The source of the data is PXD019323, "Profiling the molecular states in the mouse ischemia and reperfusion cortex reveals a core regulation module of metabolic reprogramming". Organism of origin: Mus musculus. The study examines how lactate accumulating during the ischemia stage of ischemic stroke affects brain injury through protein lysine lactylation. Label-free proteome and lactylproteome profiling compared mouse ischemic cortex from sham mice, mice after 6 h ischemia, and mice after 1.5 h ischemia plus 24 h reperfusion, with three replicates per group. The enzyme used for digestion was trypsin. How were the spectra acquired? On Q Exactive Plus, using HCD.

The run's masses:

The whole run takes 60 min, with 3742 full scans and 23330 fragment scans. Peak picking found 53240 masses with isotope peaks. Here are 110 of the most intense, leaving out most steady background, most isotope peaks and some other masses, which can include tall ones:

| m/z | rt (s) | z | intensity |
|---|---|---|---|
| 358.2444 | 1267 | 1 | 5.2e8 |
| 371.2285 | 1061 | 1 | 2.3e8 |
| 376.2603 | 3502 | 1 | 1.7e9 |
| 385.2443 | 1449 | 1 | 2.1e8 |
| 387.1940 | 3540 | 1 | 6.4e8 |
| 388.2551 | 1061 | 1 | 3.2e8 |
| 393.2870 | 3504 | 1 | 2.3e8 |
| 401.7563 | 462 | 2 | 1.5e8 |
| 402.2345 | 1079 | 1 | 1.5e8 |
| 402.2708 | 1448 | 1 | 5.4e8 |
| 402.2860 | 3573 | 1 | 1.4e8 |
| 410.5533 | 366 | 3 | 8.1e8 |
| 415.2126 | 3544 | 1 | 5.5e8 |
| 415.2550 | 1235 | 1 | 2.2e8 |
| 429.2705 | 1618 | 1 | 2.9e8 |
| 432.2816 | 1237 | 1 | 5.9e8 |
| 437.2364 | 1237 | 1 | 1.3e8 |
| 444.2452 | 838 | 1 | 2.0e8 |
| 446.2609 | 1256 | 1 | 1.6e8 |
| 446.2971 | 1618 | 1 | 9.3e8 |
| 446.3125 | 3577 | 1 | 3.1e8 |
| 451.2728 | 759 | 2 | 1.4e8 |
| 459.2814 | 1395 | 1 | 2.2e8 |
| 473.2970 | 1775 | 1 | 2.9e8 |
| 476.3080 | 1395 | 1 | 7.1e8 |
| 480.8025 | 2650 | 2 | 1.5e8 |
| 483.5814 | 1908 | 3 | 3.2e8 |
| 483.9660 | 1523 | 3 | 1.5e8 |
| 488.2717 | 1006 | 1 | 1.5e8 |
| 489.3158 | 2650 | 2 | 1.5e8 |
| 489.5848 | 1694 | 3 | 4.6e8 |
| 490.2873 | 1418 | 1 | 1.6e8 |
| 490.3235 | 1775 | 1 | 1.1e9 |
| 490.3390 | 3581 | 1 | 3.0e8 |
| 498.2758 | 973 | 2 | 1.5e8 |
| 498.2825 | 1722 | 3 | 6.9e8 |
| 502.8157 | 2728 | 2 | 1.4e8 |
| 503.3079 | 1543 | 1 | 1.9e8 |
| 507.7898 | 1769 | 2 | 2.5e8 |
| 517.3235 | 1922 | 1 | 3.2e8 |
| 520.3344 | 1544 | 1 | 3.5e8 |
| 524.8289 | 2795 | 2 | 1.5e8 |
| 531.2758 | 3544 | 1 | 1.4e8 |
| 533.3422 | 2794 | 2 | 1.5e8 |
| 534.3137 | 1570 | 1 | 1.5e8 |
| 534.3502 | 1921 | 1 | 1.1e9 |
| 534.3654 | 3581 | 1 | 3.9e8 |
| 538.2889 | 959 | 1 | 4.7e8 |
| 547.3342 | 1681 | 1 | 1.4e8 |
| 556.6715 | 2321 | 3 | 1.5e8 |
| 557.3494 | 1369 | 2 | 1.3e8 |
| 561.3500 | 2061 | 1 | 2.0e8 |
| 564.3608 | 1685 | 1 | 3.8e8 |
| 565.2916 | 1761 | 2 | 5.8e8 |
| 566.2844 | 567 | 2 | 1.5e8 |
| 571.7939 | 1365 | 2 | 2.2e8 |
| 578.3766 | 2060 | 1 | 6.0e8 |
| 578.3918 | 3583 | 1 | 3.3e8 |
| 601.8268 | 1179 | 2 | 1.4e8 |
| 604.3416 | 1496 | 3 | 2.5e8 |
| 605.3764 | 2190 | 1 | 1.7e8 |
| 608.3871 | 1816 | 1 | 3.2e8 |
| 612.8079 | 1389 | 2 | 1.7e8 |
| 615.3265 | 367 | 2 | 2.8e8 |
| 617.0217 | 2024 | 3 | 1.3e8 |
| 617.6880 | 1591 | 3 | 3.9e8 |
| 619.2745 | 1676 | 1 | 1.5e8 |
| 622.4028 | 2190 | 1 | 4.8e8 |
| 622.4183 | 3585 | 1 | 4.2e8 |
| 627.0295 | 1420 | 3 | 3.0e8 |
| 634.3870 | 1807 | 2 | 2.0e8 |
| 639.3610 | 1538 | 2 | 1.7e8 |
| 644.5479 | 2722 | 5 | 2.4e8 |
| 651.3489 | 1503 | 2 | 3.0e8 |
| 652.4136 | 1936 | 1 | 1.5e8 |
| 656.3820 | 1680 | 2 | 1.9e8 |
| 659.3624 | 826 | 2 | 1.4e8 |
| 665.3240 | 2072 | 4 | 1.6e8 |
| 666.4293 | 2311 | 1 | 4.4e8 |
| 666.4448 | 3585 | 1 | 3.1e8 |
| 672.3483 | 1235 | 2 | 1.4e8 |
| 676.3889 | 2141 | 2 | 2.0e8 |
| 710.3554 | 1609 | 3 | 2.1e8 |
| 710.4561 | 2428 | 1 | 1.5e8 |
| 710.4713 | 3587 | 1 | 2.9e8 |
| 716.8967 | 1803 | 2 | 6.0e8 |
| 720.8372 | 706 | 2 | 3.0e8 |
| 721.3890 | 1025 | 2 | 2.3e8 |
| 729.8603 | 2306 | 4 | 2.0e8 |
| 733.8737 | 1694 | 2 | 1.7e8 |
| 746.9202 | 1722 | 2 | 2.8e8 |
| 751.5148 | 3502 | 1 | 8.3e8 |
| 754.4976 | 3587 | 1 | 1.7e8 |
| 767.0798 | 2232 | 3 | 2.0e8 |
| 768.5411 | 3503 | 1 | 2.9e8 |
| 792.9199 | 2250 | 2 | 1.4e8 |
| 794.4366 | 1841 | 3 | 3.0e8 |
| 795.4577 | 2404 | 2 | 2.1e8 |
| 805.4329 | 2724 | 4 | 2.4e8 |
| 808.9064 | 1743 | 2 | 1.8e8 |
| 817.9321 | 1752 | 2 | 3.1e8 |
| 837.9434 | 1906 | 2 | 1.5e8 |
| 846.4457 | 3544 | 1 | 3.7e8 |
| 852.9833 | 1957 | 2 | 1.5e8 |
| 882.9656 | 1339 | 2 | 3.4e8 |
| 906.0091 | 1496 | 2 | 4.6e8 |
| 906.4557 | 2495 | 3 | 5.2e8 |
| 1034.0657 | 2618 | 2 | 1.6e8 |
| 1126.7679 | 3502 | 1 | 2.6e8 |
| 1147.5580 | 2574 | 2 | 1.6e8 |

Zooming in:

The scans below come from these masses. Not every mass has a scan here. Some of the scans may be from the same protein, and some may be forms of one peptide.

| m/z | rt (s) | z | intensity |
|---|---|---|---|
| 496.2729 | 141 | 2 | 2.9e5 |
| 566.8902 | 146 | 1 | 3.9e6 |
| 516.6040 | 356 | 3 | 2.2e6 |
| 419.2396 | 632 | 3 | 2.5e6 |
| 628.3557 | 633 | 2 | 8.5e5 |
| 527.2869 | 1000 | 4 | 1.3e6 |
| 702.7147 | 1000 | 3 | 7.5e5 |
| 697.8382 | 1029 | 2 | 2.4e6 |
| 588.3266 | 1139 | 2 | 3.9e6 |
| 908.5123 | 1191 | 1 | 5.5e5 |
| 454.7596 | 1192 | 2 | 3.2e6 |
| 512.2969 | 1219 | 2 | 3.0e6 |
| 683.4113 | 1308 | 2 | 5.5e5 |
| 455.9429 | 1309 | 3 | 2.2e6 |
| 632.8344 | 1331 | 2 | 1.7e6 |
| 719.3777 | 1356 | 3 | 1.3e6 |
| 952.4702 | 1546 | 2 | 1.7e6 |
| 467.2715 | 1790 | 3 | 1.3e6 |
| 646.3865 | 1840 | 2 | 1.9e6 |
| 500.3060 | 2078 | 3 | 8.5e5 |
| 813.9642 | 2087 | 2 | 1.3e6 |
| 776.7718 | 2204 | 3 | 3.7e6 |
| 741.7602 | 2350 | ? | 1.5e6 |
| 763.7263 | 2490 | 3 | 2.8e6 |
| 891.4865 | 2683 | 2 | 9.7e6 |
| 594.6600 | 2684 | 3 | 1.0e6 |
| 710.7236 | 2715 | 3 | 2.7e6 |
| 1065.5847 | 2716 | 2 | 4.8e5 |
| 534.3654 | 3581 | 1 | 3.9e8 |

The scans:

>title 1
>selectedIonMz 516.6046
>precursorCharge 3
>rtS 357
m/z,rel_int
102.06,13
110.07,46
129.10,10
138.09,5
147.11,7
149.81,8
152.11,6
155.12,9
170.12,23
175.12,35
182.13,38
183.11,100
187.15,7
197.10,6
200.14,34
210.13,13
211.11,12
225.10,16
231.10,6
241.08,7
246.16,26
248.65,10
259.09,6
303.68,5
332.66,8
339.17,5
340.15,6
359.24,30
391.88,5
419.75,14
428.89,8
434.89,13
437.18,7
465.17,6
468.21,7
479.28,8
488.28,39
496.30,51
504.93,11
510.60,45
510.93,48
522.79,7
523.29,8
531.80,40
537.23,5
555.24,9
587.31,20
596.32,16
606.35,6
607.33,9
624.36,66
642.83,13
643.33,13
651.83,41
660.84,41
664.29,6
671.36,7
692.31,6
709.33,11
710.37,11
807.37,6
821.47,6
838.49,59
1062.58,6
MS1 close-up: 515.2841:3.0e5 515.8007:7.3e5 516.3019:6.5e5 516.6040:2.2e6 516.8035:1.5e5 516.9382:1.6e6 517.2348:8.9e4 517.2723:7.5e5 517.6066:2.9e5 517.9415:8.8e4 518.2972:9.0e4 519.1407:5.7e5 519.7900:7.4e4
Best match: QVEESHK[hydroxyisobutyryl]QHLAR (probable)
Fragment matches: [(102.06, "E immonium"), (110.07, "H immonium"), (175.12, "y1"), (197.10, "internal SH-CO"), (200.14, "a2"), (210.13, "b2-H2O"), (211.11, "b2-NH3"), (225.10, "internal SH"), (231.10, "internal EE-CO"), (241.08, "internal EE-H2O"), (246.16, "y2"), (248.65, "y4(2+)"), (259.09, "internal EE"), (339.17, "b3-H2O"), (340.15, "b3-NH3"), (359.24, "y3"), (419.75, "y6(2+)"), (468.21, "b4-H2O"), (479.28, "y4-NH3"), (488.28, "y7(2+)"), (496.30, "y4"), (510.60, "precursor-H2O(3+)"), (510.93, "precursor-NH3(3+)"), (522.79, "y8-H2O(2+)"), (531.80, "y8(2+)"), (555.24, "b5-H2O"), (587.31, "y9-H2O(2+)"), (596.32, "y9(2+)"), (607.33, "y5-NH3"), (624.36, "y5"), (642.83, "b10-H2O(2+)"), (643.33, "b10-H2O(2+) iso1"), (651.83, "b10(2+)"), (660.84, "y10(2+)"), (710.37, "y11(2+)"), (821.47, "y6-NH3"), (838.49, "y6"), (1062.58, "y8")]

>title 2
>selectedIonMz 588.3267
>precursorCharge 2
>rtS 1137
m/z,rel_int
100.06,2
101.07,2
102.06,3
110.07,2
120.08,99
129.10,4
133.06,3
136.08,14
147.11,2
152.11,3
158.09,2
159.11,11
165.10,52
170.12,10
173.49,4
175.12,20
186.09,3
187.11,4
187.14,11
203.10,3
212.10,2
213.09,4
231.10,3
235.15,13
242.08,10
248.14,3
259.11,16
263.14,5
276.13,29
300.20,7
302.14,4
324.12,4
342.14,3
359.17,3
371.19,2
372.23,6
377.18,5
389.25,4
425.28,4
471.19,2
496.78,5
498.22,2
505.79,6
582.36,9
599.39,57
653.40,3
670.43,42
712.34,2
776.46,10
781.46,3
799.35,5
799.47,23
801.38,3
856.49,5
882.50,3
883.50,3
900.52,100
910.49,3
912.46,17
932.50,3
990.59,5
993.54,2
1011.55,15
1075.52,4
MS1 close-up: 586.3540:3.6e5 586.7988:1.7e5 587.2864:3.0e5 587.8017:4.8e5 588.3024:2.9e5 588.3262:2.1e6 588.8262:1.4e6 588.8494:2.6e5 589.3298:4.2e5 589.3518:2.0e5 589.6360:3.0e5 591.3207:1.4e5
Best match: FQTEAPLK[hydroxyisobutyryl]R (probable)
Fragment matches: [(101.07, "Q immonium"), (102.06, "E immonium"), (120.08, "F immonium"), (158.09, "y1-NH3"), (175.12, "y1"), (203.10, "internal TE-CO"), (213.09, "internal TE-H2O"), (231.10, "internal TE"), (248.14, "a2"), (259.11, "b2-NH3"), (276.13, "b2"), (300.20, "y4(2+)"), (302.14, "internal TEA"), (359.17, "b3-H2O"), (372.23, "y2-NH3"), (377.18, "b3"), (389.25, "y2"), (425.28, "internal PLK[hydroxyisobutyryl]"), (505.79, "y8-H2O(2+)"), (582.36, "y4-NH3"), (599.39, "y4"), (653.40, "y5-NH3"), (670.43, "y5"), (781.46, "y6-H2O"), (799.47, "y6"), (900.52, "y7"), (1011.55, "y8-NH3")]

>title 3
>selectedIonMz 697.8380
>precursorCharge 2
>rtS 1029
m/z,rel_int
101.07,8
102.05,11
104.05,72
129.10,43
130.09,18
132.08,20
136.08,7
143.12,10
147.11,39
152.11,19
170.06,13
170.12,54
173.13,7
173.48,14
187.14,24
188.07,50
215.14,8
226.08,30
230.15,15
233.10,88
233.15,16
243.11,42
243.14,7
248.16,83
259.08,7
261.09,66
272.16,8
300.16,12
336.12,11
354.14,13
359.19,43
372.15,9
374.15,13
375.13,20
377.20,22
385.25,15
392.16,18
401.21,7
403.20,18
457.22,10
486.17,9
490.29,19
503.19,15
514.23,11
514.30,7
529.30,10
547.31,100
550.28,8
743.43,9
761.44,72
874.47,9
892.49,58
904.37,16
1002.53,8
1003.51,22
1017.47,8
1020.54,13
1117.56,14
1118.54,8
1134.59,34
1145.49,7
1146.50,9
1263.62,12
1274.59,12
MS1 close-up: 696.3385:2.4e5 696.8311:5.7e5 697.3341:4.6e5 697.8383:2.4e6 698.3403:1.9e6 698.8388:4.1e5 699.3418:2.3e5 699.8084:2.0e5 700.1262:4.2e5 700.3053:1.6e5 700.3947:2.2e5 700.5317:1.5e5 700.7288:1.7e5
Best match: MENQMK[hydroxyisobutyryl]GLETK (probable)
Fragment matches: [(101.07, "Q immonium"), (102.05, "E immonium"), (104.05, "M immonium"), (129.10, "y1-H2O"), (130.09, "y1-NH3"), (147.11, "y1"), (215.14, "internal LE-CO"), (230.15, "y2-H2O"), (233.10, "a2"), (243.11, "internal NQ"), (243.14, "internal LE"), (248.16, "y2"), (261.09, "b2"), (272.16, "internal K[hydroxyisobutyryl]G"), (300.16, "internal GLE"), (354.14, "internal ENQ-H2O"), (359.19, "y3-H2O"), (372.15, "internal ENQ"), (374.15, "internal NQM"), (375.13, "b3"), (377.20, "y3"), (385.25, "internal K[hydroxyisobutyryl]GL"), (401.21, "internal GLET"), (403.20, "internal MK[hydroxyisobutyryl]G"), (486.17, "b4-NH3"), (490.29, "y4"), (503.19, "b4"), (529.30, "y5-H2O"), (547.31, "y5"), (743.43, "y6-H2O"), (761.44, "y6"), (874.47, "y7-H2O"), (892.49, "y7"), (1002.53, "y8-H2O"), (1003.51, "y8-NH3"), (1020.54, "y8"), (1117.56, "y9-NH3"), (1134.59, "y9"), (1263.62, "y10")]

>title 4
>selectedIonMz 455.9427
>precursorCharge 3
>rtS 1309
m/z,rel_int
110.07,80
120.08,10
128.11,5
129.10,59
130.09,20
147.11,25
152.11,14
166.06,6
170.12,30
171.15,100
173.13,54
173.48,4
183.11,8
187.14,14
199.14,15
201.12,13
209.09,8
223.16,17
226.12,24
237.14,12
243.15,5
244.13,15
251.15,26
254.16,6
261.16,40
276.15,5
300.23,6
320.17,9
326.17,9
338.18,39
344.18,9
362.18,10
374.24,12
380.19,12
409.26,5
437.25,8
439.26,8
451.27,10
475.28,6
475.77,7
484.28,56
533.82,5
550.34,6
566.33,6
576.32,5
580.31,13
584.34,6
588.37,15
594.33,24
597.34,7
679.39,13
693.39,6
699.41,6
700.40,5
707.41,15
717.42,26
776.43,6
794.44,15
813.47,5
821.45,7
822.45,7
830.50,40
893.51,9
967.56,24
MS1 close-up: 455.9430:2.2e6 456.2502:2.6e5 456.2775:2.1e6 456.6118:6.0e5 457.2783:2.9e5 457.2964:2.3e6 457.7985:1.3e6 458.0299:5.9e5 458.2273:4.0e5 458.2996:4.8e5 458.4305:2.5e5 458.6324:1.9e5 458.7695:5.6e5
Best match: VVTVHLEK[hydroxyisobutyryl]INK (probable)
Fragment matches: [(110.07, "H immonium"), (129.10, "y1-H2O"), (130.09, "y1-NH3"), (147.11, "y1"), (171.15, "a2"), (173.13, "internal VT-CO"), (183.11, "internal VT-H2O"), (199.14, "b2"), (201.12, "internal VT"), (223.16, "internal HL-CO"), (237.14, "internal VH"), (243.15, "y2-H2O"), (244.13, "y2-NH3"), (251.15, "internal HL"), (261.16, "y2"), (320.17, "internal TVH-H2O"), (326.17, "internal EK[hydroxyisobutyryl]-H2O"), (338.18, "internal TVH"), (344.18, "internal EK[hydroxyisobutyryl]"), (362.18, "internal HLE-H2O"), (374.24, "y3"), (380.19, "internal HLE"), (437.25, "internal VTVH"), (451.27, "internal TVHL"), (475.28, "y7-H2O(2+)"), (475.77, "y7-NH3(2+)"), (484.28, "y7(2+)"), (533.82, "y8(2+)"), (584.34, "y9(2+)"), (588.37, "y4"), (594.33, "internal HLEK[hydroxyisobutyryl]"), (717.42, "y5"), (813.47, "y6-NH3"), (830.50, "y6"), (967.56, "y7")]

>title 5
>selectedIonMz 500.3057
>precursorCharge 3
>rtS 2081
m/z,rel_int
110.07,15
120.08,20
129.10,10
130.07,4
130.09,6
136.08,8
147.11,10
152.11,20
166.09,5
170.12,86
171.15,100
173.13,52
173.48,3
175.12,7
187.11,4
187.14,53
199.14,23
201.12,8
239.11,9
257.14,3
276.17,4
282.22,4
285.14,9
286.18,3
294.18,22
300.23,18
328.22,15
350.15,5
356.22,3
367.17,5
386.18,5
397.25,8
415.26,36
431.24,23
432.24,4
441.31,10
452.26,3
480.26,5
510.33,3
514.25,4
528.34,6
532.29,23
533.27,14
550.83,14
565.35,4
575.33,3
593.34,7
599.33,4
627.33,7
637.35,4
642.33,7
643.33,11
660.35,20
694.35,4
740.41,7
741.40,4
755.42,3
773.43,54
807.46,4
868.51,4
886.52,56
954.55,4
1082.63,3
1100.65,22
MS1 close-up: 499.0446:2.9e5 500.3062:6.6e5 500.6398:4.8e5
Best match: VVSLK[hydroxyisobutyryl]LLQTHFK (probable)
Fragment matches: [(110.07, "H immonium"), (120.08, "F immonium"), (129.10, "y1-H2O"), (130.09, "y1-NH3"), (147.11, "y1"), (171.15, "a2"), (173.13, "internal SL-CO"), (187.11, "internal VS"), (199.14, "b2"), (201.12, "internal SL"), (239.11, "internal TH"), (257.14, "internal HF-CO"), (276.17, "y2-H2O"), (285.14, "internal HF"), (286.18, "b3"), (294.18, "y2"), (300.23, "internal LK[hydroxyisobutyryl]-CO"), (328.22, "internal LK[hydroxyisobutyryl]"), (367.17, "internal QTH"), (386.18, "internal THF"), (397.25, "internal SLK[hydroxyisobutyryl]-H2O"), (415.26, "internal SLK[hydroxyisobutyryl]"), (431.24, "y3"), (441.31, "internal LK[hydroxyisobutyryl]L"), (480.26, "internal LQTH"), (528.34, "internal SLK[hydroxyisobutyryl]L"), (532.29, "y4"), (550.83, "y8(2+)"), (642.33, "y5-H2O"), (643.33, "y5-NH3"), (660.35, "y5"), (755.42, "y6-H2O"), (773.43, "y6"), (868.51, "y7-H2O"), (886.52, "y7"), (1100.65, "y8")]

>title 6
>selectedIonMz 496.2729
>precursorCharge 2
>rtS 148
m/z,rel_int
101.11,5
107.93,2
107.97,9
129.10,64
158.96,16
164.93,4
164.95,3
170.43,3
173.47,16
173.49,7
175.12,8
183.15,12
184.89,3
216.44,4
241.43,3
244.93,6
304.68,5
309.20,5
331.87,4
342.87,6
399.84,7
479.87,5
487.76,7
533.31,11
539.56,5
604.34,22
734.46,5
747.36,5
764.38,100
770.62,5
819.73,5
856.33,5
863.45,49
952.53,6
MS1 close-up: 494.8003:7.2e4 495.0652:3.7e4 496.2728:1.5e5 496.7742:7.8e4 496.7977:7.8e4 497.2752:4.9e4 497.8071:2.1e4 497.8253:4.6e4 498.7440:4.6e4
Best match: KVC[Carbamidomethyl]ASGK[hydroxyisobutyryl]R (probable)
Fragment matches: [(101.11, "a1"), (175.12, "y1"), (487.76, "precursor-NH3(2+)"), (533.31, "y4"), (604.34, "y5"), (747.36, "y6-NH3"), (764.38, "y6"), (863.45, "y7")]

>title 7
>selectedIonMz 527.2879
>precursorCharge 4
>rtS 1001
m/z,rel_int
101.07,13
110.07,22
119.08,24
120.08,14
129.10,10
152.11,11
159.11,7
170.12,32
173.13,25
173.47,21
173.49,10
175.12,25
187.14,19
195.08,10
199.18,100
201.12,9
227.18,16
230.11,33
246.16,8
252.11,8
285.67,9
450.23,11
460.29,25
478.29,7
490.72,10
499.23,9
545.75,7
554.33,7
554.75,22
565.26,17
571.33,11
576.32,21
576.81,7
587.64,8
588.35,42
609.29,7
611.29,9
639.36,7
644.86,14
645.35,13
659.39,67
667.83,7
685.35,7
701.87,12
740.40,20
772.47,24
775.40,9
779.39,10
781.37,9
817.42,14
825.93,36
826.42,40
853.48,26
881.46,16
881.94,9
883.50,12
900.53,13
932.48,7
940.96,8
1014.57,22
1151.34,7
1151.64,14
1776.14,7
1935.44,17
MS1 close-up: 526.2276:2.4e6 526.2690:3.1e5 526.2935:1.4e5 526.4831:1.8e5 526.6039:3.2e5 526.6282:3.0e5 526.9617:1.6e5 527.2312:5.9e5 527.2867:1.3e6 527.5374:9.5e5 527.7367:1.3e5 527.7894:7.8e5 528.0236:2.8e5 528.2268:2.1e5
Best match: LITQTFNHHNQLAQK[hydroxyisobutyryl]AR (probable)
Fragment matches: [(101.07, "Q immonium"), (110.07, "H immonium"), (120.08, "F immonium"), (175.12, "y1"), (199.18, "a2"), (227.18, "b2"), (230.11, "internal TQ"), (246.16, "y2"), (252.11, "internal NH"), (460.29, "y3"), (571.33, "y4-NH3"), (576.32, "y9(2+)"), (588.35, "y4"), (659.39, "y5"), (667.83, "b11(2+)"), (701.87, "y11(2+)"), (772.47, "y6"), (775.40, "y12(2+)"), (817.42, "y13-NH3(2+)"), (825.93, "y13(2+)"), (881.46, "y14-NH3(2+)"), (883.50, "y7-NH3"), (900.53, "y7"), (1014.57, "y8"), (1151.64, "y9")]

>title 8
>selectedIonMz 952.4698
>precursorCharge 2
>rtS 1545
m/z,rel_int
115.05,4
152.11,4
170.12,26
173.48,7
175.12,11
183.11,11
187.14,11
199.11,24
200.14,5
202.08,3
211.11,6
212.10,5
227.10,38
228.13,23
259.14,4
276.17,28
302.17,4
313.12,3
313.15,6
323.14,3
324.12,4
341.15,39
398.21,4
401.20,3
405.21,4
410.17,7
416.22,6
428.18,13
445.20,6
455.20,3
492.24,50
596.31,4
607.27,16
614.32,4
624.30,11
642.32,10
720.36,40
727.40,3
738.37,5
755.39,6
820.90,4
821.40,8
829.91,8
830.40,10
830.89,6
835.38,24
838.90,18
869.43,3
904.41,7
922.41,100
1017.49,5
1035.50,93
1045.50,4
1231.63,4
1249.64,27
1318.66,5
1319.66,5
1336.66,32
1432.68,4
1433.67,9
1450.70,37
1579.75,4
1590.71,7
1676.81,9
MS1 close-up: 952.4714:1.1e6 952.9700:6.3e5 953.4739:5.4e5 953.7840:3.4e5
Best match: INPENSK[hydroxyisobutyryl]LSDLDSETR (probable)
Fragment matches: [(175.12, "y1"), (199.11, "internal PE-CO"), (200.14, "a2"), (202.08, "internal NS"), (211.11, "b2-NH3"), (212.10, "internal NP"), (227.10, "internal PE"), (228.13, "b2"), (259.14, "y2-NH3"), (276.17, "y2"), (302.17, "internal SK[hydroxyisobutyryl]"), (323.14, "internal NPE-H2O"), (341.15, "internal NPE"), (405.21, "y3"), (428.18, "internal PENS"), (492.24, "y4"), (607.27, "y5"), (720.36, "y6"), (755.39, "internal PENSK[hydroxyisobutyryl]L"), (829.91, "y14-H2O(2+)"), (830.40, "y14-NH3(2+)"), (835.38, "y7"), (838.90, "y14(2+)"), (869.43, "b7"), (904.41, "y8-H2O"), (922.41, "y8"), (1017.49, "y9-H2O"), (1035.50, "y9"), (1231.63, "y10-H2O"), (1249.64, "y10"), (1318.66, "y11-H2O"), (1319.66, "y11-H2O iso1"), (1336.66, "y11"), (1433.67, "y12-NH3"), (1450.70, "y12"), (1579.75, "y13"), (1676.81, "y14")]

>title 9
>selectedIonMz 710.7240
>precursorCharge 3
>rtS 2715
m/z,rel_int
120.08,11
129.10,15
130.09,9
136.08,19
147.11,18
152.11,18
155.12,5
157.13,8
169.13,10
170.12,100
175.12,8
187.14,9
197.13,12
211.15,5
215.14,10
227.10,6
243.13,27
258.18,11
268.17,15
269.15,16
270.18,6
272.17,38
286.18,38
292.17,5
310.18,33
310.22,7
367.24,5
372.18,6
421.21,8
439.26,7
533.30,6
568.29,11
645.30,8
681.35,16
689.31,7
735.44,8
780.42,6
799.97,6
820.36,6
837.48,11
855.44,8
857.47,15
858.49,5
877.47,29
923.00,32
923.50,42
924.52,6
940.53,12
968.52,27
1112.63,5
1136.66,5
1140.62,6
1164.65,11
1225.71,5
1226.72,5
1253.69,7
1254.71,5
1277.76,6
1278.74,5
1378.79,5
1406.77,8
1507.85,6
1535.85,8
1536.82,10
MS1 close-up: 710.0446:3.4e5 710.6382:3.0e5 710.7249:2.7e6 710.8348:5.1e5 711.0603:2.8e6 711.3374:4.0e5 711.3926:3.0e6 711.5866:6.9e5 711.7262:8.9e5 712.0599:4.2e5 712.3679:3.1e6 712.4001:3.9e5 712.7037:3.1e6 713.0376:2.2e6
Best match: AK[hydroxyisobutyryl]MDELRPLIPVLEEYK (probable)
Fragment matches: [(129.10, "y1-H2O"), (130.09, "y1-NH3"), (136.08, "Y immonium"), (147.11, "y1"), (258.18, "a2"), (268.17, "b2-H2O"), (269.15, "b2-NH3"), (286.18, "b2"), (292.17, "y2-H2O"), (310.18, "y2"), (310.22, "internal IPV"), (372.18, "internal LEE"), (421.21, "y3-H2O"), (681.35, "y5"), (735.44, "y12(2+)"), (780.42, "y6"), (799.97, "y13(2+)"), (837.48, "b14-H2O(2+)"), (857.47, "y14(2+)"), (877.47, "y7"), (923.00, "y15(2+)"), (923.50, "y15(2+) iso1"), (1140.62, "b9"), (1253.69, "b10")]

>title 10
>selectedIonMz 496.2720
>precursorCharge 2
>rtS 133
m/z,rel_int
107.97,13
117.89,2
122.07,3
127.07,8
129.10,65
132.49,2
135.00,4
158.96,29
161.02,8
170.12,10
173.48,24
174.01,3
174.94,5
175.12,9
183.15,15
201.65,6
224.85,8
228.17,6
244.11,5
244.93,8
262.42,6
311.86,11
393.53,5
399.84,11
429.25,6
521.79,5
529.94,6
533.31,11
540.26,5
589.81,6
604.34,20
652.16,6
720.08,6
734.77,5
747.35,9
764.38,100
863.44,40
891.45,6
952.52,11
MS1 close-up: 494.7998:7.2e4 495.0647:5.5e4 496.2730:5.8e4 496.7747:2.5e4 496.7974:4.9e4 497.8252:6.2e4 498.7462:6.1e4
Same precursor as scan 6 and at about the same time. Shared peaks include scan 6's y1, y4, y5, y6 and y7.
Best match: KVC[Carbamidomethyl]ASGK[hydroxyisobutyryl]R (probable)
Fragment matches: [(175.12, "y1"), (228.17, "b2"), (429.25, "y3-NH3"), (533.31, "y4"), (604.34, "y5"), (747.35, "y6-NH3"), (764.38, "y6"), (863.44, "y7")]

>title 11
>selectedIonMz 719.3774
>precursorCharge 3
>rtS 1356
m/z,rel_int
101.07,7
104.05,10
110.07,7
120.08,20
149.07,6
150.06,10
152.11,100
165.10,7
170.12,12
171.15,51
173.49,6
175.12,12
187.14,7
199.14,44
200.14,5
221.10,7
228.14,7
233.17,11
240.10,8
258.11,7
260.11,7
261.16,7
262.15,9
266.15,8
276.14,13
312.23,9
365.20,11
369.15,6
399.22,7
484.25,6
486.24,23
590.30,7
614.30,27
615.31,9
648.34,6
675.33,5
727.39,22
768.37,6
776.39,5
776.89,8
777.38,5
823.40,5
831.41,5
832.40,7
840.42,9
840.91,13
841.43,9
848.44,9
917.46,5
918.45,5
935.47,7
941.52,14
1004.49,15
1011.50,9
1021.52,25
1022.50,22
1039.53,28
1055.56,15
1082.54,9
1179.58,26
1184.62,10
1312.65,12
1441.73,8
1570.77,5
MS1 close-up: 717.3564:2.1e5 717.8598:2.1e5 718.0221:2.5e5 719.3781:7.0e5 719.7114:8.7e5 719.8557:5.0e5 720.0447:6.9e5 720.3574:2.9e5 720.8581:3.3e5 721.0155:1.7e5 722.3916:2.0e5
Best match: VVIFQQEQENK[hydroxyisobutyryl]IQSHSR (probable)
Fragment matches: [(101.07, "Q immonium"), (110.07, "H immonium"), (120.08, "F immonium"), (171.15, "a2"), (175.12, "y1"), (199.14, "b2"), (262.15, "y2"), (312.23, "b3"), (399.22, "y3"), (486.24, "y4"), (614.30, "y5"), (727.39, "y6"), (776.39, "y12-H2O(2+)"), (776.89, "y12-H2O(2+) iso1"), (840.42, "y13-H2O(2+)"), (840.91, "y13-NH3(2+)"), (941.52, "y7"), (1055.56, "y8"), (1184.62, "y9"), (1312.65, "y10"), (1441.73, "y11")]

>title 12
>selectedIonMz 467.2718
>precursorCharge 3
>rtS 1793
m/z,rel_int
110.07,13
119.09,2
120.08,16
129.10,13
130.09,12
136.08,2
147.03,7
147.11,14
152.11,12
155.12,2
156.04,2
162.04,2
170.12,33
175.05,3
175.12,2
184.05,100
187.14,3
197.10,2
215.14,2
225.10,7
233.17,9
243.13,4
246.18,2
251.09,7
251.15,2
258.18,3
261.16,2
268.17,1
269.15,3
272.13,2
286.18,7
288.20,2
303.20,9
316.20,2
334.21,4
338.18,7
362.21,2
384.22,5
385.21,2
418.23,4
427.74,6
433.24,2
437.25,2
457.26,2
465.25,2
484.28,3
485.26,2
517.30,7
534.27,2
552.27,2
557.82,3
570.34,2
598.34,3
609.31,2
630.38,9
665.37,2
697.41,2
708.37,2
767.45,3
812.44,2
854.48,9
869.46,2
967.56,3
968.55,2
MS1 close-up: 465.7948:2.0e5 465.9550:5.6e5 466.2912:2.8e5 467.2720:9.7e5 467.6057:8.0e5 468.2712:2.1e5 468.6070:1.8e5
Best match: AK[hydroxyisobutyryl]FLSHLVDGVK (probable)
Fragment matches: [(110.07, "H immonium"), (120.08, "F immonium"), (129.10, "y1-H2O"), (130.09, "y1-NH3"), (147.11, "y1"), (152.11, "y3(2+)"), (246.18, "y2"), (258.18, "a2"), (268.17, "b2-H2O"), (269.15, "b2-NH3"), (272.13, "internal VDG"), (286.18, "b2"), (303.20, "y3"), (338.18, "internal LSH"), (384.22, "y7(2+)"), (385.21, "internal LVDG"), (418.23, "y4"), (427.74, "y8(2+)"), (433.24, "b3"), (437.25, "internal SHLV"), (465.25, "internal HLVD"), (484.28, "y9(2+)"), (485.26, "internal FLSH"), (517.30, "y5"), (557.82, "y10(2+)"), (630.38, "y6"), (767.45, "y7"), (854.48, "y8"), (967.56, "y9")]

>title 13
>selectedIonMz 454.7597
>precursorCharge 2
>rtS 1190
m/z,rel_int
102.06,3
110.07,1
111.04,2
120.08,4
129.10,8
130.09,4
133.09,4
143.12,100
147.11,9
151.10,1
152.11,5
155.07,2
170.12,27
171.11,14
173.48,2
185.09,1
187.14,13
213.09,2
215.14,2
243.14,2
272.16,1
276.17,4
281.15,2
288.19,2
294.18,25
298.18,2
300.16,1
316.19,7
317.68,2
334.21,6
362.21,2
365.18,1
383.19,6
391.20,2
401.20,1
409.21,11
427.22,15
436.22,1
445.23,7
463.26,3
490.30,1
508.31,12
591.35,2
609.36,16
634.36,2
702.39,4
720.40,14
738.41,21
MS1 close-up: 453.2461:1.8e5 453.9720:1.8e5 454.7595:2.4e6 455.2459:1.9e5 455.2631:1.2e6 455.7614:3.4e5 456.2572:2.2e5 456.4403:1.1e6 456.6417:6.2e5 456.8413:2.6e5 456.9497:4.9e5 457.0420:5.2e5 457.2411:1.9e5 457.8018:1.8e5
Best match: GLETK[hydroxyisobutyryl]FK (probable)
Fragment matches: [(102.06, "E immonium"), (120.08, "F immonium"), (129.10, "y1-H2O"), (130.09, "y1-NH3"), (143.12, "a2"), (147.11, "y1"), (171.11, "b2"), (215.14, "internal LE-CO"), (243.14, "internal LE"), (272.16, "a3"), (276.17, "y2-H2O"), (288.19, "internal TK[hydroxyisobutyryl]-CO"), (294.18, "y2"), (298.18, "internal TK[hydroxyisobutyryl]-H2O"), (300.16, "b3"), (316.19, "internal TK[hydroxyisobutyryl]"), (334.21, "internal K[hydroxyisobutyryl]F-CO"), (362.21, "internal K[hydroxyisobutyryl]F"), (383.19, "b4-H2O"), (401.20, "b4"), (427.22, "internal ETK[hydroxyisobutyryl]-H2O"), (445.23, "internal ETK[hydroxyisobutyryl]"), (463.26, "internal TK[hydroxyisobutyryl]F"), (490.30, "y3-H2O"), (508.31, "y3"), (591.35, "y4-H2O"), (609.36, "y4"), (720.40, "y5-H2O"), (738.41, "y5")]

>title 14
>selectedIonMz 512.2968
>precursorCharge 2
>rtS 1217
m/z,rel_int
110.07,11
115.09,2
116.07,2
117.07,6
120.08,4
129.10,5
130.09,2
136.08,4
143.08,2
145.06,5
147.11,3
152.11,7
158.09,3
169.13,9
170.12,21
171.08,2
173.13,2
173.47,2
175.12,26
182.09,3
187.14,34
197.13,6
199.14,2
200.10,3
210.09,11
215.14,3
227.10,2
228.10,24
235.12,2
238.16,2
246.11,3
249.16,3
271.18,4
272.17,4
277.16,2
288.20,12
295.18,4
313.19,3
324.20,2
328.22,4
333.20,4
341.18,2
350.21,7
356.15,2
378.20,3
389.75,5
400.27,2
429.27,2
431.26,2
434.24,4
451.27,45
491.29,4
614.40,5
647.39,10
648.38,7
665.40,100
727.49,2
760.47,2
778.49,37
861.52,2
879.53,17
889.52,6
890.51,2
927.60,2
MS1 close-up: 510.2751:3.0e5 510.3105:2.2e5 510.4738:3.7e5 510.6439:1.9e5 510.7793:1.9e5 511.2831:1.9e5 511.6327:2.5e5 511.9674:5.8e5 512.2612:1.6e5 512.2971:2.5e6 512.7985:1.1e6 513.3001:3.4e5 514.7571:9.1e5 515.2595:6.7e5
Best match: GSTIK[hydroxyisobutyryl]YLR (probable)
Fragment matches: [(117.07, "a2"), (136.08, "Y immonium"), (145.06, "b2"), (158.09, "y1-NH3"), (175.12, "y1"), (187.14, "internal TI-CO"), (197.13, "internal TI-H2O"), (215.14, "internal TI"), (228.10, "b3-H2O"), (246.11, "b3"), (249.16, "internal YL-CO"), (271.18, "y2-NH3"), (277.16, "internal YL"), (288.20, "y2"), (328.22, "internal IK[hydroxyisobutyryl]"), (333.20, "y4(2+)"), (341.18, "b4-H2O"), (350.21, "internal K[hydroxyisobutyryl]Y-CO"), (378.20, "internal K[hydroxyisobutyryl]Y"), (389.75, "y5(2+)"), (429.27, "internal TIK[hydroxyisobutyryl]"), (431.26, "y6-H2O(2+)"), (434.24, "y3-NH3"), (451.27, "y3"), (491.29, "internal IK[hydroxyisobutyryl]Y"), (647.39, "y4-H2O"), (665.40, "y4"), (778.49, "y5"), (861.52, "y6-H2O"), (879.53, "y6")]

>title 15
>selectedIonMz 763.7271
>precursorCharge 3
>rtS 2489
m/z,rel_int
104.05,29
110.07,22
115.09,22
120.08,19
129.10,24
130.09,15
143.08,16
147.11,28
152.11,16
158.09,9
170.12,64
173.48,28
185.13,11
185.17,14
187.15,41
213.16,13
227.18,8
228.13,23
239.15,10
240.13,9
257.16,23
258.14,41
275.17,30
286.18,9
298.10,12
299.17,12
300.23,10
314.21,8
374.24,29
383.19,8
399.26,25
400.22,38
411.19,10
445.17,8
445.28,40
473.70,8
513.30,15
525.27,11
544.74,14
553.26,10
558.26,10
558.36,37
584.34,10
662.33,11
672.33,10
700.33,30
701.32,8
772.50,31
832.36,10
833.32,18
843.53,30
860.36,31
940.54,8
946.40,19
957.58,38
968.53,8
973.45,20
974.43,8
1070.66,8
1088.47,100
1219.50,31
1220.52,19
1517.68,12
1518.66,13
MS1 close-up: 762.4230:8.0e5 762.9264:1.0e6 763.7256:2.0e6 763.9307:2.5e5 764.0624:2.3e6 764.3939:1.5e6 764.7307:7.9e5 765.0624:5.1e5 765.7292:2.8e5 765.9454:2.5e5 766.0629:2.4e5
Best match: AALC[Carbamidomethyl]HFC[Carbamidomethyl]IDMLNAK[hydroxyisobutyryl]LAVQK (probable)
Fragment matches: [(104.05, "M immonium"), (110.07, "H immonium"), (115.09, "a2"), (120.08, "F immonium"), (129.10, "y1-H2O"), (130.09, "y1-NH3"), (143.08, "b2"), (147.11, "y1"), (185.13, "internal AL"), (228.13, "internal LN"), (257.16, "y2-H2O"), (258.14, "y2-NH3"), (275.17, "y2"), (286.18, "internal AK[hydroxyisobutyryl]"), (298.10, "internal C[Carbamidomethyl]H"), (299.17, "internal LNA"), (374.24, "y3"), (399.26, "internal AK[hydroxyisobutyryl]L"), (445.17, "internal C[Carbamidomethyl]HF"), (445.28, "y4"), (513.30, "internal LNAK[hydroxyisobutyryl]"), (544.74, "b9(2+)"), (553.26, "b5"), (558.36, "y5"), (672.33, "a6"), (700.33, "b6"), (772.50, "y6"), (843.53, "y7"), (860.36, "b7"), (940.54, "y8-NH3"), (957.58, "y8"), (973.45, "b8"), (1070.66, "y9"), (1088.47, "b9"), (1219.50, "b10"), (1517.68, "b13")]

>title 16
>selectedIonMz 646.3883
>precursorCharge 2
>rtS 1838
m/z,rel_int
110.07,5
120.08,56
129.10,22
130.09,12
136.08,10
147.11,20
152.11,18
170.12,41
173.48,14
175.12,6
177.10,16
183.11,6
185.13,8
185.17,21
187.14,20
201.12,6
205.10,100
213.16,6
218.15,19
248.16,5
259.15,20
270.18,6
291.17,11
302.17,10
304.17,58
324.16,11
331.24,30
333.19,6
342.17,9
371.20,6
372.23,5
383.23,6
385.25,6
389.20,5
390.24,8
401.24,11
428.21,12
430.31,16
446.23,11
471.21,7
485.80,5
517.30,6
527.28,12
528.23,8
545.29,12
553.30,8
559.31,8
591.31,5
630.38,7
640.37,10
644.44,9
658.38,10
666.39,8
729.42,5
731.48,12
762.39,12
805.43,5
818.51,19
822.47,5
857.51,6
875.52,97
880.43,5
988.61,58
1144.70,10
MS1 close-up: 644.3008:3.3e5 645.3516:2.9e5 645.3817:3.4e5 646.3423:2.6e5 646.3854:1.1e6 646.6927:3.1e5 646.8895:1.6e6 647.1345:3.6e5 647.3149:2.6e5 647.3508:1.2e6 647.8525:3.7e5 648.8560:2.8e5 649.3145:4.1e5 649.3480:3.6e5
Best match: FGVLGSSK[hydroxyisobutyryl]VLAK (probable)
Fragment matches: [(120.08, "F immonium"), (129.10, "y1-H2O"), (130.09, "y1-NH3"), (147.11, "y1"), (177.10, "a2"), (185.13, "internal LA"), (185.17, "internal VL-CO"), (201.12, "y2-NH3"), (205.10, "b2"), (213.16, "internal VL"), (218.15, "y2"), (270.18, "internal GVL"), (302.17, "internal SK[hydroxyisobutyryl]"), (304.17, "b3"), (331.24, "y3"), (371.20, "internal SSK[hydroxyisobutyryl]-H2O"), (389.20, "internal SSK[hydroxyisobutyryl]"), (401.24, "y7-NH3(2+)"), (430.31, "y4"), (446.23, "internal GSSK[hydroxyisobutyryl]"), (485.80, "y9-H2O(2+)"), (644.44, "y5"), (731.48, "y6"), (818.51, "y7"), (857.51, "y8-H2O"), (875.52, "y8"), (988.61, "y9"), (1144.70, "y11")]

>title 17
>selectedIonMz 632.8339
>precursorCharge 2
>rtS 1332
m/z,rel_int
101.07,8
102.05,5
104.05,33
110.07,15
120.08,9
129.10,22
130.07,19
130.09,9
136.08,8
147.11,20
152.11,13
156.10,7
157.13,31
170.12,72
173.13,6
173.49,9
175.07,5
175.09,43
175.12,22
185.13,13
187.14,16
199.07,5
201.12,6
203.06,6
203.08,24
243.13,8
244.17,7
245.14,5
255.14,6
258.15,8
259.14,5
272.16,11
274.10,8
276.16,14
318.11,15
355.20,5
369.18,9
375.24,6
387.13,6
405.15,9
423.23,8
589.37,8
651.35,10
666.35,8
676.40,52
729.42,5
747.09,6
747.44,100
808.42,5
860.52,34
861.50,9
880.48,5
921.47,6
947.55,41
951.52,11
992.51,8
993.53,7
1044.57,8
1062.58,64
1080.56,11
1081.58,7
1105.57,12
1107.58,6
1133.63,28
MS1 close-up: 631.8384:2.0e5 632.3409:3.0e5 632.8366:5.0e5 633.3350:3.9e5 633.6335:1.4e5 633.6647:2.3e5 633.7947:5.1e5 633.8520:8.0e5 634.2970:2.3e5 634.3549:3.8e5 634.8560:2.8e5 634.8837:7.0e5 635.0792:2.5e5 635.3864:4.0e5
Best match: MADSLASK[hydroxyisobutyryl]VTR (probable)
Fragment matches: [(104.05, "M immonium"), (157.13, "internal LA-CO"), (173.13, "internal SL-CO"), (175.07, "internal DS-CO"), (175.09, "a2"), (175.12, "y1"), (185.13, "internal LA"), (201.12, "internal SL"), (203.06, "internal DS"), (203.08, "b2"), (259.14, "y2-NH3"), (272.16, "internal SLA"), (274.10, "internal ADS"), (276.16, "y2"), (318.11, "b3"), (375.24, "y3"), (387.13, "b4-H2O"), (405.15, "b4"), (589.37, "y4"), (676.40, "y5"), (729.42, "y6-H2O"), (747.44, "y6"), (860.52, "y7"), (947.55, "y8"), (1044.57, "y9-H2O"), (1062.58, "y9"), (1133.63, "y10")]

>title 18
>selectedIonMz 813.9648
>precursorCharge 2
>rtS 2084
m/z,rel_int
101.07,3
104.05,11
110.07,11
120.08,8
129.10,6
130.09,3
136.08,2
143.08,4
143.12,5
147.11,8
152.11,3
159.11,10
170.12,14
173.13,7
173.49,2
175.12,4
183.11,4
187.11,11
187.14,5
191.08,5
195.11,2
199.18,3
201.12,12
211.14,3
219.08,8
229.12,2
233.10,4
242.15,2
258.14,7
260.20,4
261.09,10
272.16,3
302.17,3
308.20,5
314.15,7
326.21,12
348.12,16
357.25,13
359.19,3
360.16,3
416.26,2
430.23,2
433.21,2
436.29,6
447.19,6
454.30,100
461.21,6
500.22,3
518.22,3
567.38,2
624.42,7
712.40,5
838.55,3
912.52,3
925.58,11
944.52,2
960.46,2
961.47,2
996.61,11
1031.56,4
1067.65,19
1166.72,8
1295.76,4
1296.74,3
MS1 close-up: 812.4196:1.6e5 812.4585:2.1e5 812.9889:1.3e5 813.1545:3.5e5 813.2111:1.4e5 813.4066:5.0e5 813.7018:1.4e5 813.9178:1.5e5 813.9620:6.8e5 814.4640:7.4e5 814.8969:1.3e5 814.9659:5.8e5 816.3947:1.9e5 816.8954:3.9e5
Best match: ISMEVAASK[hydroxyisobutyryl]GLPPLK (probable)
Fragment matches: [(104.05, "M immonium"), (129.10, "y1-H2O"), (130.09, "y1-NH3"), (143.08, "internal AA"), (147.11, "y1"), (173.13, "a2"), (183.11, "b2-H2O"), (191.08, "internal SM-CO"), (195.11, "internal PP"), (201.12, "b2"), (211.14, "internal LP"), (219.08, "internal SM"), (229.12, "internal EV"), (233.10, "internal ME-CO"), (242.15, "internal VAA"), (260.20, "y2"), (261.09, "internal ME"), (302.17, "internal SK[hydroxyisobutyryl]"), (308.20, "internal LPP"), (314.15, "b3-H2O"), (348.12, "internal SME"), (357.25, "y3"), (359.19, "internal SK[hydroxyisobutyryl]G"), (360.16, "internal MEV"), (430.23, "internal ASK[hydroxyisobutyryl]G"), (433.21, "a4"), (436.29, "y4-H2O"), (447.19, "internal SMEV"), (454.30, "y4"), (461.21, "b4"), (567.38, "y5"), (624.42, "y6"), (838.55, "y7"), (925.58, "y8"), (996.61, "y9"), (1067.65, "y10"), (1166.72, "y11"), (1295.76, "y12")]

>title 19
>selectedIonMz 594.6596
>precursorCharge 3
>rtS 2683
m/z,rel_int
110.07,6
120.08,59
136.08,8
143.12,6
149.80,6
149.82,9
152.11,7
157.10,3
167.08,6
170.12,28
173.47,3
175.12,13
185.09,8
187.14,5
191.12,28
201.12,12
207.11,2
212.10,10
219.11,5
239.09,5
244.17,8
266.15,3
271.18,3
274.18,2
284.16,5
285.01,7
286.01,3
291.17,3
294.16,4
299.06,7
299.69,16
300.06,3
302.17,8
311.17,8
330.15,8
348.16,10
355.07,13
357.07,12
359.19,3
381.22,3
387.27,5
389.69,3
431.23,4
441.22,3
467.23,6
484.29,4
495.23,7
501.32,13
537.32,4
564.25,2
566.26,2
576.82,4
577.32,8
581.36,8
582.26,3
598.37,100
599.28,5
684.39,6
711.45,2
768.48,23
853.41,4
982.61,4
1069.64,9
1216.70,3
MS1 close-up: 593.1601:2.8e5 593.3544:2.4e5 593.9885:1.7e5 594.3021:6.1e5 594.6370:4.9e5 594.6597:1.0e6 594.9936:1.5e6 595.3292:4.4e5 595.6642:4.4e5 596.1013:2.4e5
Best match: AFPSYFSK[hydroxyisobutyryl]GIPNVLR (probable)
Fragment matches: [(120.08, "F immonium"), (136.08, "Y immonium"), (157.10, "internal PS-CO"), (167.08, "internal PS-H2O"), (175.12, "y1"), (185.09, "internal PS"), (191.12, "a2"), (212.10, "internal PN"), (219.11, "b2"), (271.18, "y2-NH3"), (274.18, "internal SK[hydroxyisobutyryl]-CO"), (284.16, "internal SK[hydroxyisobutyryl]-H2O"), (291.17, "y5-NH3(2+)"), (299.69, "y5(2+)"), (302.17, "internal SK[hydroxyisobutyryl]"), (311.17, "internal PNV"), (330.15, "internal PSY-H2O"), (348.16, "internal PSY"), (359.19, "internal SK[hydroxyisobutyryl]G"), (387.27, "y3"), (484.29, "y4-NH3"), (495.23, "internal FPSY"), (501.32, "y4"), (566.26, "b5"), (582.26, "internal PSYFS"), (598.37, "y5"), (711.45, "y6"), (768.48, "y7"), (982.61, "y8"), (1069.64, "y9"), (1216.70, "y10")]

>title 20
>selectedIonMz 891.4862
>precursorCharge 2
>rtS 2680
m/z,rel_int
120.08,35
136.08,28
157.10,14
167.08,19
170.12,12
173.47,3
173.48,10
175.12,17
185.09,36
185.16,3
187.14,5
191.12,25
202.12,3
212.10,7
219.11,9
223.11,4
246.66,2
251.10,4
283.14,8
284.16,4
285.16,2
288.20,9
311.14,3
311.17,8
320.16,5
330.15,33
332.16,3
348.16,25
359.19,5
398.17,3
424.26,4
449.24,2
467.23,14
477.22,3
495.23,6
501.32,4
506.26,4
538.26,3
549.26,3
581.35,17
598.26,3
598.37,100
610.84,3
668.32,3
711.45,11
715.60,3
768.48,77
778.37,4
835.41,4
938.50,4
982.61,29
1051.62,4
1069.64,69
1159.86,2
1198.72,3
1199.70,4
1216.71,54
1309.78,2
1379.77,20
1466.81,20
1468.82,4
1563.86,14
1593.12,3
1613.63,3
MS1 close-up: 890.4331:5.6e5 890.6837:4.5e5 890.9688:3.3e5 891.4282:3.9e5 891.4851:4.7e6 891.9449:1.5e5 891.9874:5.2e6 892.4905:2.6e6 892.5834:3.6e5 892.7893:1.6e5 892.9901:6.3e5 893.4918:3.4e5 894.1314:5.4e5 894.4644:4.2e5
The same neutral mass as scan 19, in a different charge state and at about the same time. Shared peaks include scan 19's y1, y4, y5, y6, y7, y8, y9 and y10.
Best match: AFPSYFSK[hydroxyisobutyryl]GIPNVLR (probable)
Fragment matches: [(120.08, "F immonium"), (136.08, "Y immonium"), (157.10, "internal PS-CO"), (167.08, "internal PS-H2O"), (175.12, "y1"), (185.09, "internal PS"), (191.12, "a2"), (212.10, "internal PN"), (219.11, "b2"), (223.11, "internal SY-CO"), (251.10, "internal SY"), (288.20, "y2"), (311.17, "internal PNV"), (330.15, "internal PSY-H2O"), (332.16, "internal FPS"), (348.16, "internal PSY"), (359.19, "internal SK[hydroxyisobutyryl]G"), (424.26, "internal IPNV"), (449.24, "internal FSK[hydroxyisobutyryl]"), (495.23, "internal FPSY"), (501.32, "y4"), (506.26, "internal FSK[hydroxyisobutyryl]G"), (581.35, "y5-NH3"), (598.37, "y5"), (711.45, "y6"), (768.48, "y7"), (982.61, "y8"), (1051.62, "y9-H2O"), (1069.64, "y9"), (1216.71, "y10"), (1379.77, "y11"), (1466.81, "y12"), (1563.86, "y13")]

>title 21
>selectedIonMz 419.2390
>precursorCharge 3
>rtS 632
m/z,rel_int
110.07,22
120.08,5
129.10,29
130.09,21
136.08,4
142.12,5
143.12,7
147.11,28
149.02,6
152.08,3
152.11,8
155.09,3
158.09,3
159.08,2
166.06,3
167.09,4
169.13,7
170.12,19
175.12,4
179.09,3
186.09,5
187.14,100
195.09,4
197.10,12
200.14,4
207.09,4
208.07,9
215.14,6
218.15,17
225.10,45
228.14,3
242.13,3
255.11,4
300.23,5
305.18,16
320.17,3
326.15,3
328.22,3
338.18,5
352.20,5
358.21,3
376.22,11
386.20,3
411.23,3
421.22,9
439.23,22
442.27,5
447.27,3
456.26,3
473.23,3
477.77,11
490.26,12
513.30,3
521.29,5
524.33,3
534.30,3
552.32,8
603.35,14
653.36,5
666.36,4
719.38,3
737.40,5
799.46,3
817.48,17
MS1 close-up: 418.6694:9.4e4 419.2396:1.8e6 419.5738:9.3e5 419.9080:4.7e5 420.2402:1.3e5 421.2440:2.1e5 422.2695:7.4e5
Best match: TLSHK[hydroxyisobutyryl]LNASAK (probable)
Fragment matches: [(110.07, "H immonium"), (129.10, "y1-H2O"), (130.09, "y1-NH3"), (147.11, "y1"), (158.09, "internal NA-CO"), (159.08, "internal AS"), (186.09, "internal NA"), (187.14, "a2"), (197.10, "internal SH-CO"), (200.14, "y2-H2O"), (207.09, "internal SH-H2O"), (215.14, "b2"), (218.15, "y2"), (225.10, "internal SH"), (228.14, "internal LN"), (300.23, "internal K[hydroxyisobutyryl]L-CO"), (305.18, "y3"), (320.17, "internal LSH-H2O"), (328.22, "internal K[hydroxyisobutyryl]L"), (338.18, "internal LSH"), (352.20, "internal HK[hydroxyisobutyryl]"), (358.21, "y4-H2O"), (376.22, "y4"), (386.20, "internal LNAS"), (411.23, "a4"), (421.22, "b4-H2O"), (439.23, "b4"), (473.23, "y5-NH3"), (477.77, "y8(2+)"), (490.26, "y5"), (513.30, "internal K[hydroxyisobutyryl]LNA"), (521.29, "y9(2+)"), (552.32, "internal LSHK[hydroxyisobutyryl]"), (603.35, "y6"), (799.46, "y7-H2O"), (817.48, "y7")]

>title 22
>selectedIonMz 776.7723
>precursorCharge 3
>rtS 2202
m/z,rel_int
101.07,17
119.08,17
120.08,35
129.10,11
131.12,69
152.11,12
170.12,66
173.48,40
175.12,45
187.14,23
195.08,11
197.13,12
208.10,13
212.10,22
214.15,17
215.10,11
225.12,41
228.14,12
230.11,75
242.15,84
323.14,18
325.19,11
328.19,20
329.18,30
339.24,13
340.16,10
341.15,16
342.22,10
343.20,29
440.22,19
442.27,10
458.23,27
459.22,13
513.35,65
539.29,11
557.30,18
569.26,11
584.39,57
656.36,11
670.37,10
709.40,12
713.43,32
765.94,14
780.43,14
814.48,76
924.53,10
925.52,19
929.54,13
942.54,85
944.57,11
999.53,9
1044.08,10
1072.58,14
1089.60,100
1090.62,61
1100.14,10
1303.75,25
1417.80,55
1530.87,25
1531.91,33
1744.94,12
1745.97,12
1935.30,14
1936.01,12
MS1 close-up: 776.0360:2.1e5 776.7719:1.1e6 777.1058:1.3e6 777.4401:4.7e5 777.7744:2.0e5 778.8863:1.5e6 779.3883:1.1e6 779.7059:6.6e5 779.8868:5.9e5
Best match: IQTQIDVINK[hydroxyisobutyryl]FQTEAPLKR (probable)
Fragment matches: [(101.07, "Q immonium"), (120.08, "F immonium"), (175.12, "y1"), (212.10, "internal QT-H2O"), (214.15, "a2"), (215.10, "internal DV"), (225.12, "b2-NH3"), (228.14, "internal IN"), (230.11, "internal QT"), (242.15, "b2"), (325.19, "b3-H2O"), (328.19, "internal IDV"), (329.18, "internal NK[hydroxyisobutyryl]"), (339.24, "internal PLK"), (343.20, "b3"), (442.27, "internal INK[hydroxyisobutyryl]"), (458.23, "internal TQID"), (513.35, "y4"), (584.39, "y5"), (709.40, "y11(2+)"), (713.43, "y6"), (765.94, "y12(2+)"), (780.43, "b7-H2O"), (814.48, "y7"), (924.53, "y8-H2O"), (925.52, "y8-NH3"), (929.54, "y15(2+)"), (942.54, "y8"), (1044.08, "y17(2+)"), (1072.58, "y9-NH3"), (1089.60, "y9"), (1303.75, "y10"), (1417.80, "y11"), (1530.87, "y12"), (1744.94, "b14")]

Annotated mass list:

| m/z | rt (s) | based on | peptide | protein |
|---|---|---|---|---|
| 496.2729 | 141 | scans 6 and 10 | KVC[Carbamidomethyl]ASGK[hydroxyisobutyryl]R | Ppp2r2a |
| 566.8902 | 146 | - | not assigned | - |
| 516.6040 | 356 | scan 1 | QVEESHK[hydroxyisobutyryl]QHLAR | Olfm1 |
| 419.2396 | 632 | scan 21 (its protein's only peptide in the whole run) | TLSHK[hydroxyisobutyryl]LNASAK | Cnksr2 (rests on one peptide) |
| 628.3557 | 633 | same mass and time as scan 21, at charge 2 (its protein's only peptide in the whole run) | TLSHK[hydroxyisobutyryl]LNASAK | Cnksr2 (rests on one peptide) |
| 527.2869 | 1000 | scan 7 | LITQTFNHHNQLAQK[hydroxyisobutyryl]AR | Nudc |
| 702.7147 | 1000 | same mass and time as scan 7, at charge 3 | LITQTFNHHNQLAQK[hydroxyisobutyryl]AR | Nudc |
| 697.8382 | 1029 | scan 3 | MENQMK[hydroxyisobutyryl]GLETK | Olfm1 |
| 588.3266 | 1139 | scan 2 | FQTEAPLK[hydroxyisobutyryl]R | Atp2b4 |
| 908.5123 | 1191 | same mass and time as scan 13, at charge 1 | GLETK[hydroxyisobutyryl]FK | Olfm1 |
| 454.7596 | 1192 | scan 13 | GLETK[hydroxyisobutyryl]FK | Olfm1 |
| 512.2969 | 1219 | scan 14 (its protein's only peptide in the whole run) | GSTIK[hydroxyisobutyryl]YLR | Lsm4 (rests on one peptide) |
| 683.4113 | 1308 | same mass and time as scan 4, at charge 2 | VVTVHLEK[hydroxyisobutyryl]INK | Nudc |
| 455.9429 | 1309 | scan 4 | VVTVHLEK[hydroxyisobutyryl]INK | Nudc |
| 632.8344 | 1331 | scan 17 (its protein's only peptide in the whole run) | MADSLASK[hydroxyisobutyryl]VTR | Bet1l (rests on one peptide) |
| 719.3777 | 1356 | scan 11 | VVIFQQEQENK[hydroxyisobutyryl]IQSHSR | Ppp2r2a |
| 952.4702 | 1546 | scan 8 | INPENSK[hydroxyisobutyryl]LSDLDSETR | Nudc |
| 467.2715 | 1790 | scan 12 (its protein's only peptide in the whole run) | AK[hydroxyisobutyryl]FLSHLVDGVK | Xpo7 (rests on one peptide) |
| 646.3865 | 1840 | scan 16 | FGVLGSSK[hydroxyisobutyryl]VLAK | Agpat3 |
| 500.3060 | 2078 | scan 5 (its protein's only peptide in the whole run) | VVSLK[hydroxyisobutyryl]LLQTHFK | Sec23ip (rests on one peptide) |
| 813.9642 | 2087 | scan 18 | ISMEVAASK[hydroxyisobutyryl]GLPPLK | Agpat3 |
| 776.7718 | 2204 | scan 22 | IQTQIDVINK[hydroxyisobutyryl]FQTEAPLKR | Atp2b4 |
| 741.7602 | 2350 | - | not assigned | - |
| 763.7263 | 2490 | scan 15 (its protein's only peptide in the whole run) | AALC[Carbamidomethyl]HFC[Carbamidomethyl]IDMLNAK[hydroxyisobutyryl]LAVQK | Napa (rests on one peptide) |
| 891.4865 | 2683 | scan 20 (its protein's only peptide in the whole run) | AFPSYFSK[hydroxyisobutyryl]GIPNVLR | Uqcrq (rests on one peptide) |
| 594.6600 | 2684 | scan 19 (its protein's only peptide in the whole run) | AFPSYFSK[hydroxyisobutyryl]GIPNVLR | Uqcrq (rests on one peptide) |
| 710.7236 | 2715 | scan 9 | AK[hydroxyisobutyryl]MDELRPLIPVLEEYK | Olfm1 |
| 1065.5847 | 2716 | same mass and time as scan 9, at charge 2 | AK[hydroxyisobutyryl]MDELRPLIPVLEEYK | Olfm1 |
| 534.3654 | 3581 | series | probably an ethoxylated polymer, one of a series with steps of C2H4O | - |

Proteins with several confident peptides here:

- Scans 1, 3, 9 and 13: 4 peptides of Noelin (Olfm1, O88998). These scans cover residues 125-149 and 156-172 of its 485 residues.
- Scans 2 and 22: 2 peptides of Calcium-transporting ATPase (Atp2b4, E9Q828). These scans cover residues 1101-1119 of its 1172 residues.
- Scans 4, 7 and 8: 3 peptides of Nuclear migration protein nudC (Nudc, O35685). These scans cover residues 54-70, 241-251 and 270-285 of its 332 residues.
- Scans 6, 10 and 11: 2 peptides of Serine/threonine-protein phosphatase 2A 55 kDa regulatory subunit B alpha isoform (Ppp2r2a, Q6P1F6). These scans cover residues 52-68 and 396-403 of its 447 residues.
- Scans 16 and 18: 2 peptides of 1-acyl-sn-glycerol-3-phosphate acyltransferase gamma (Agpat3, Q9D517). These scans cover residues 112-123 and 187-201 of its 376 residues.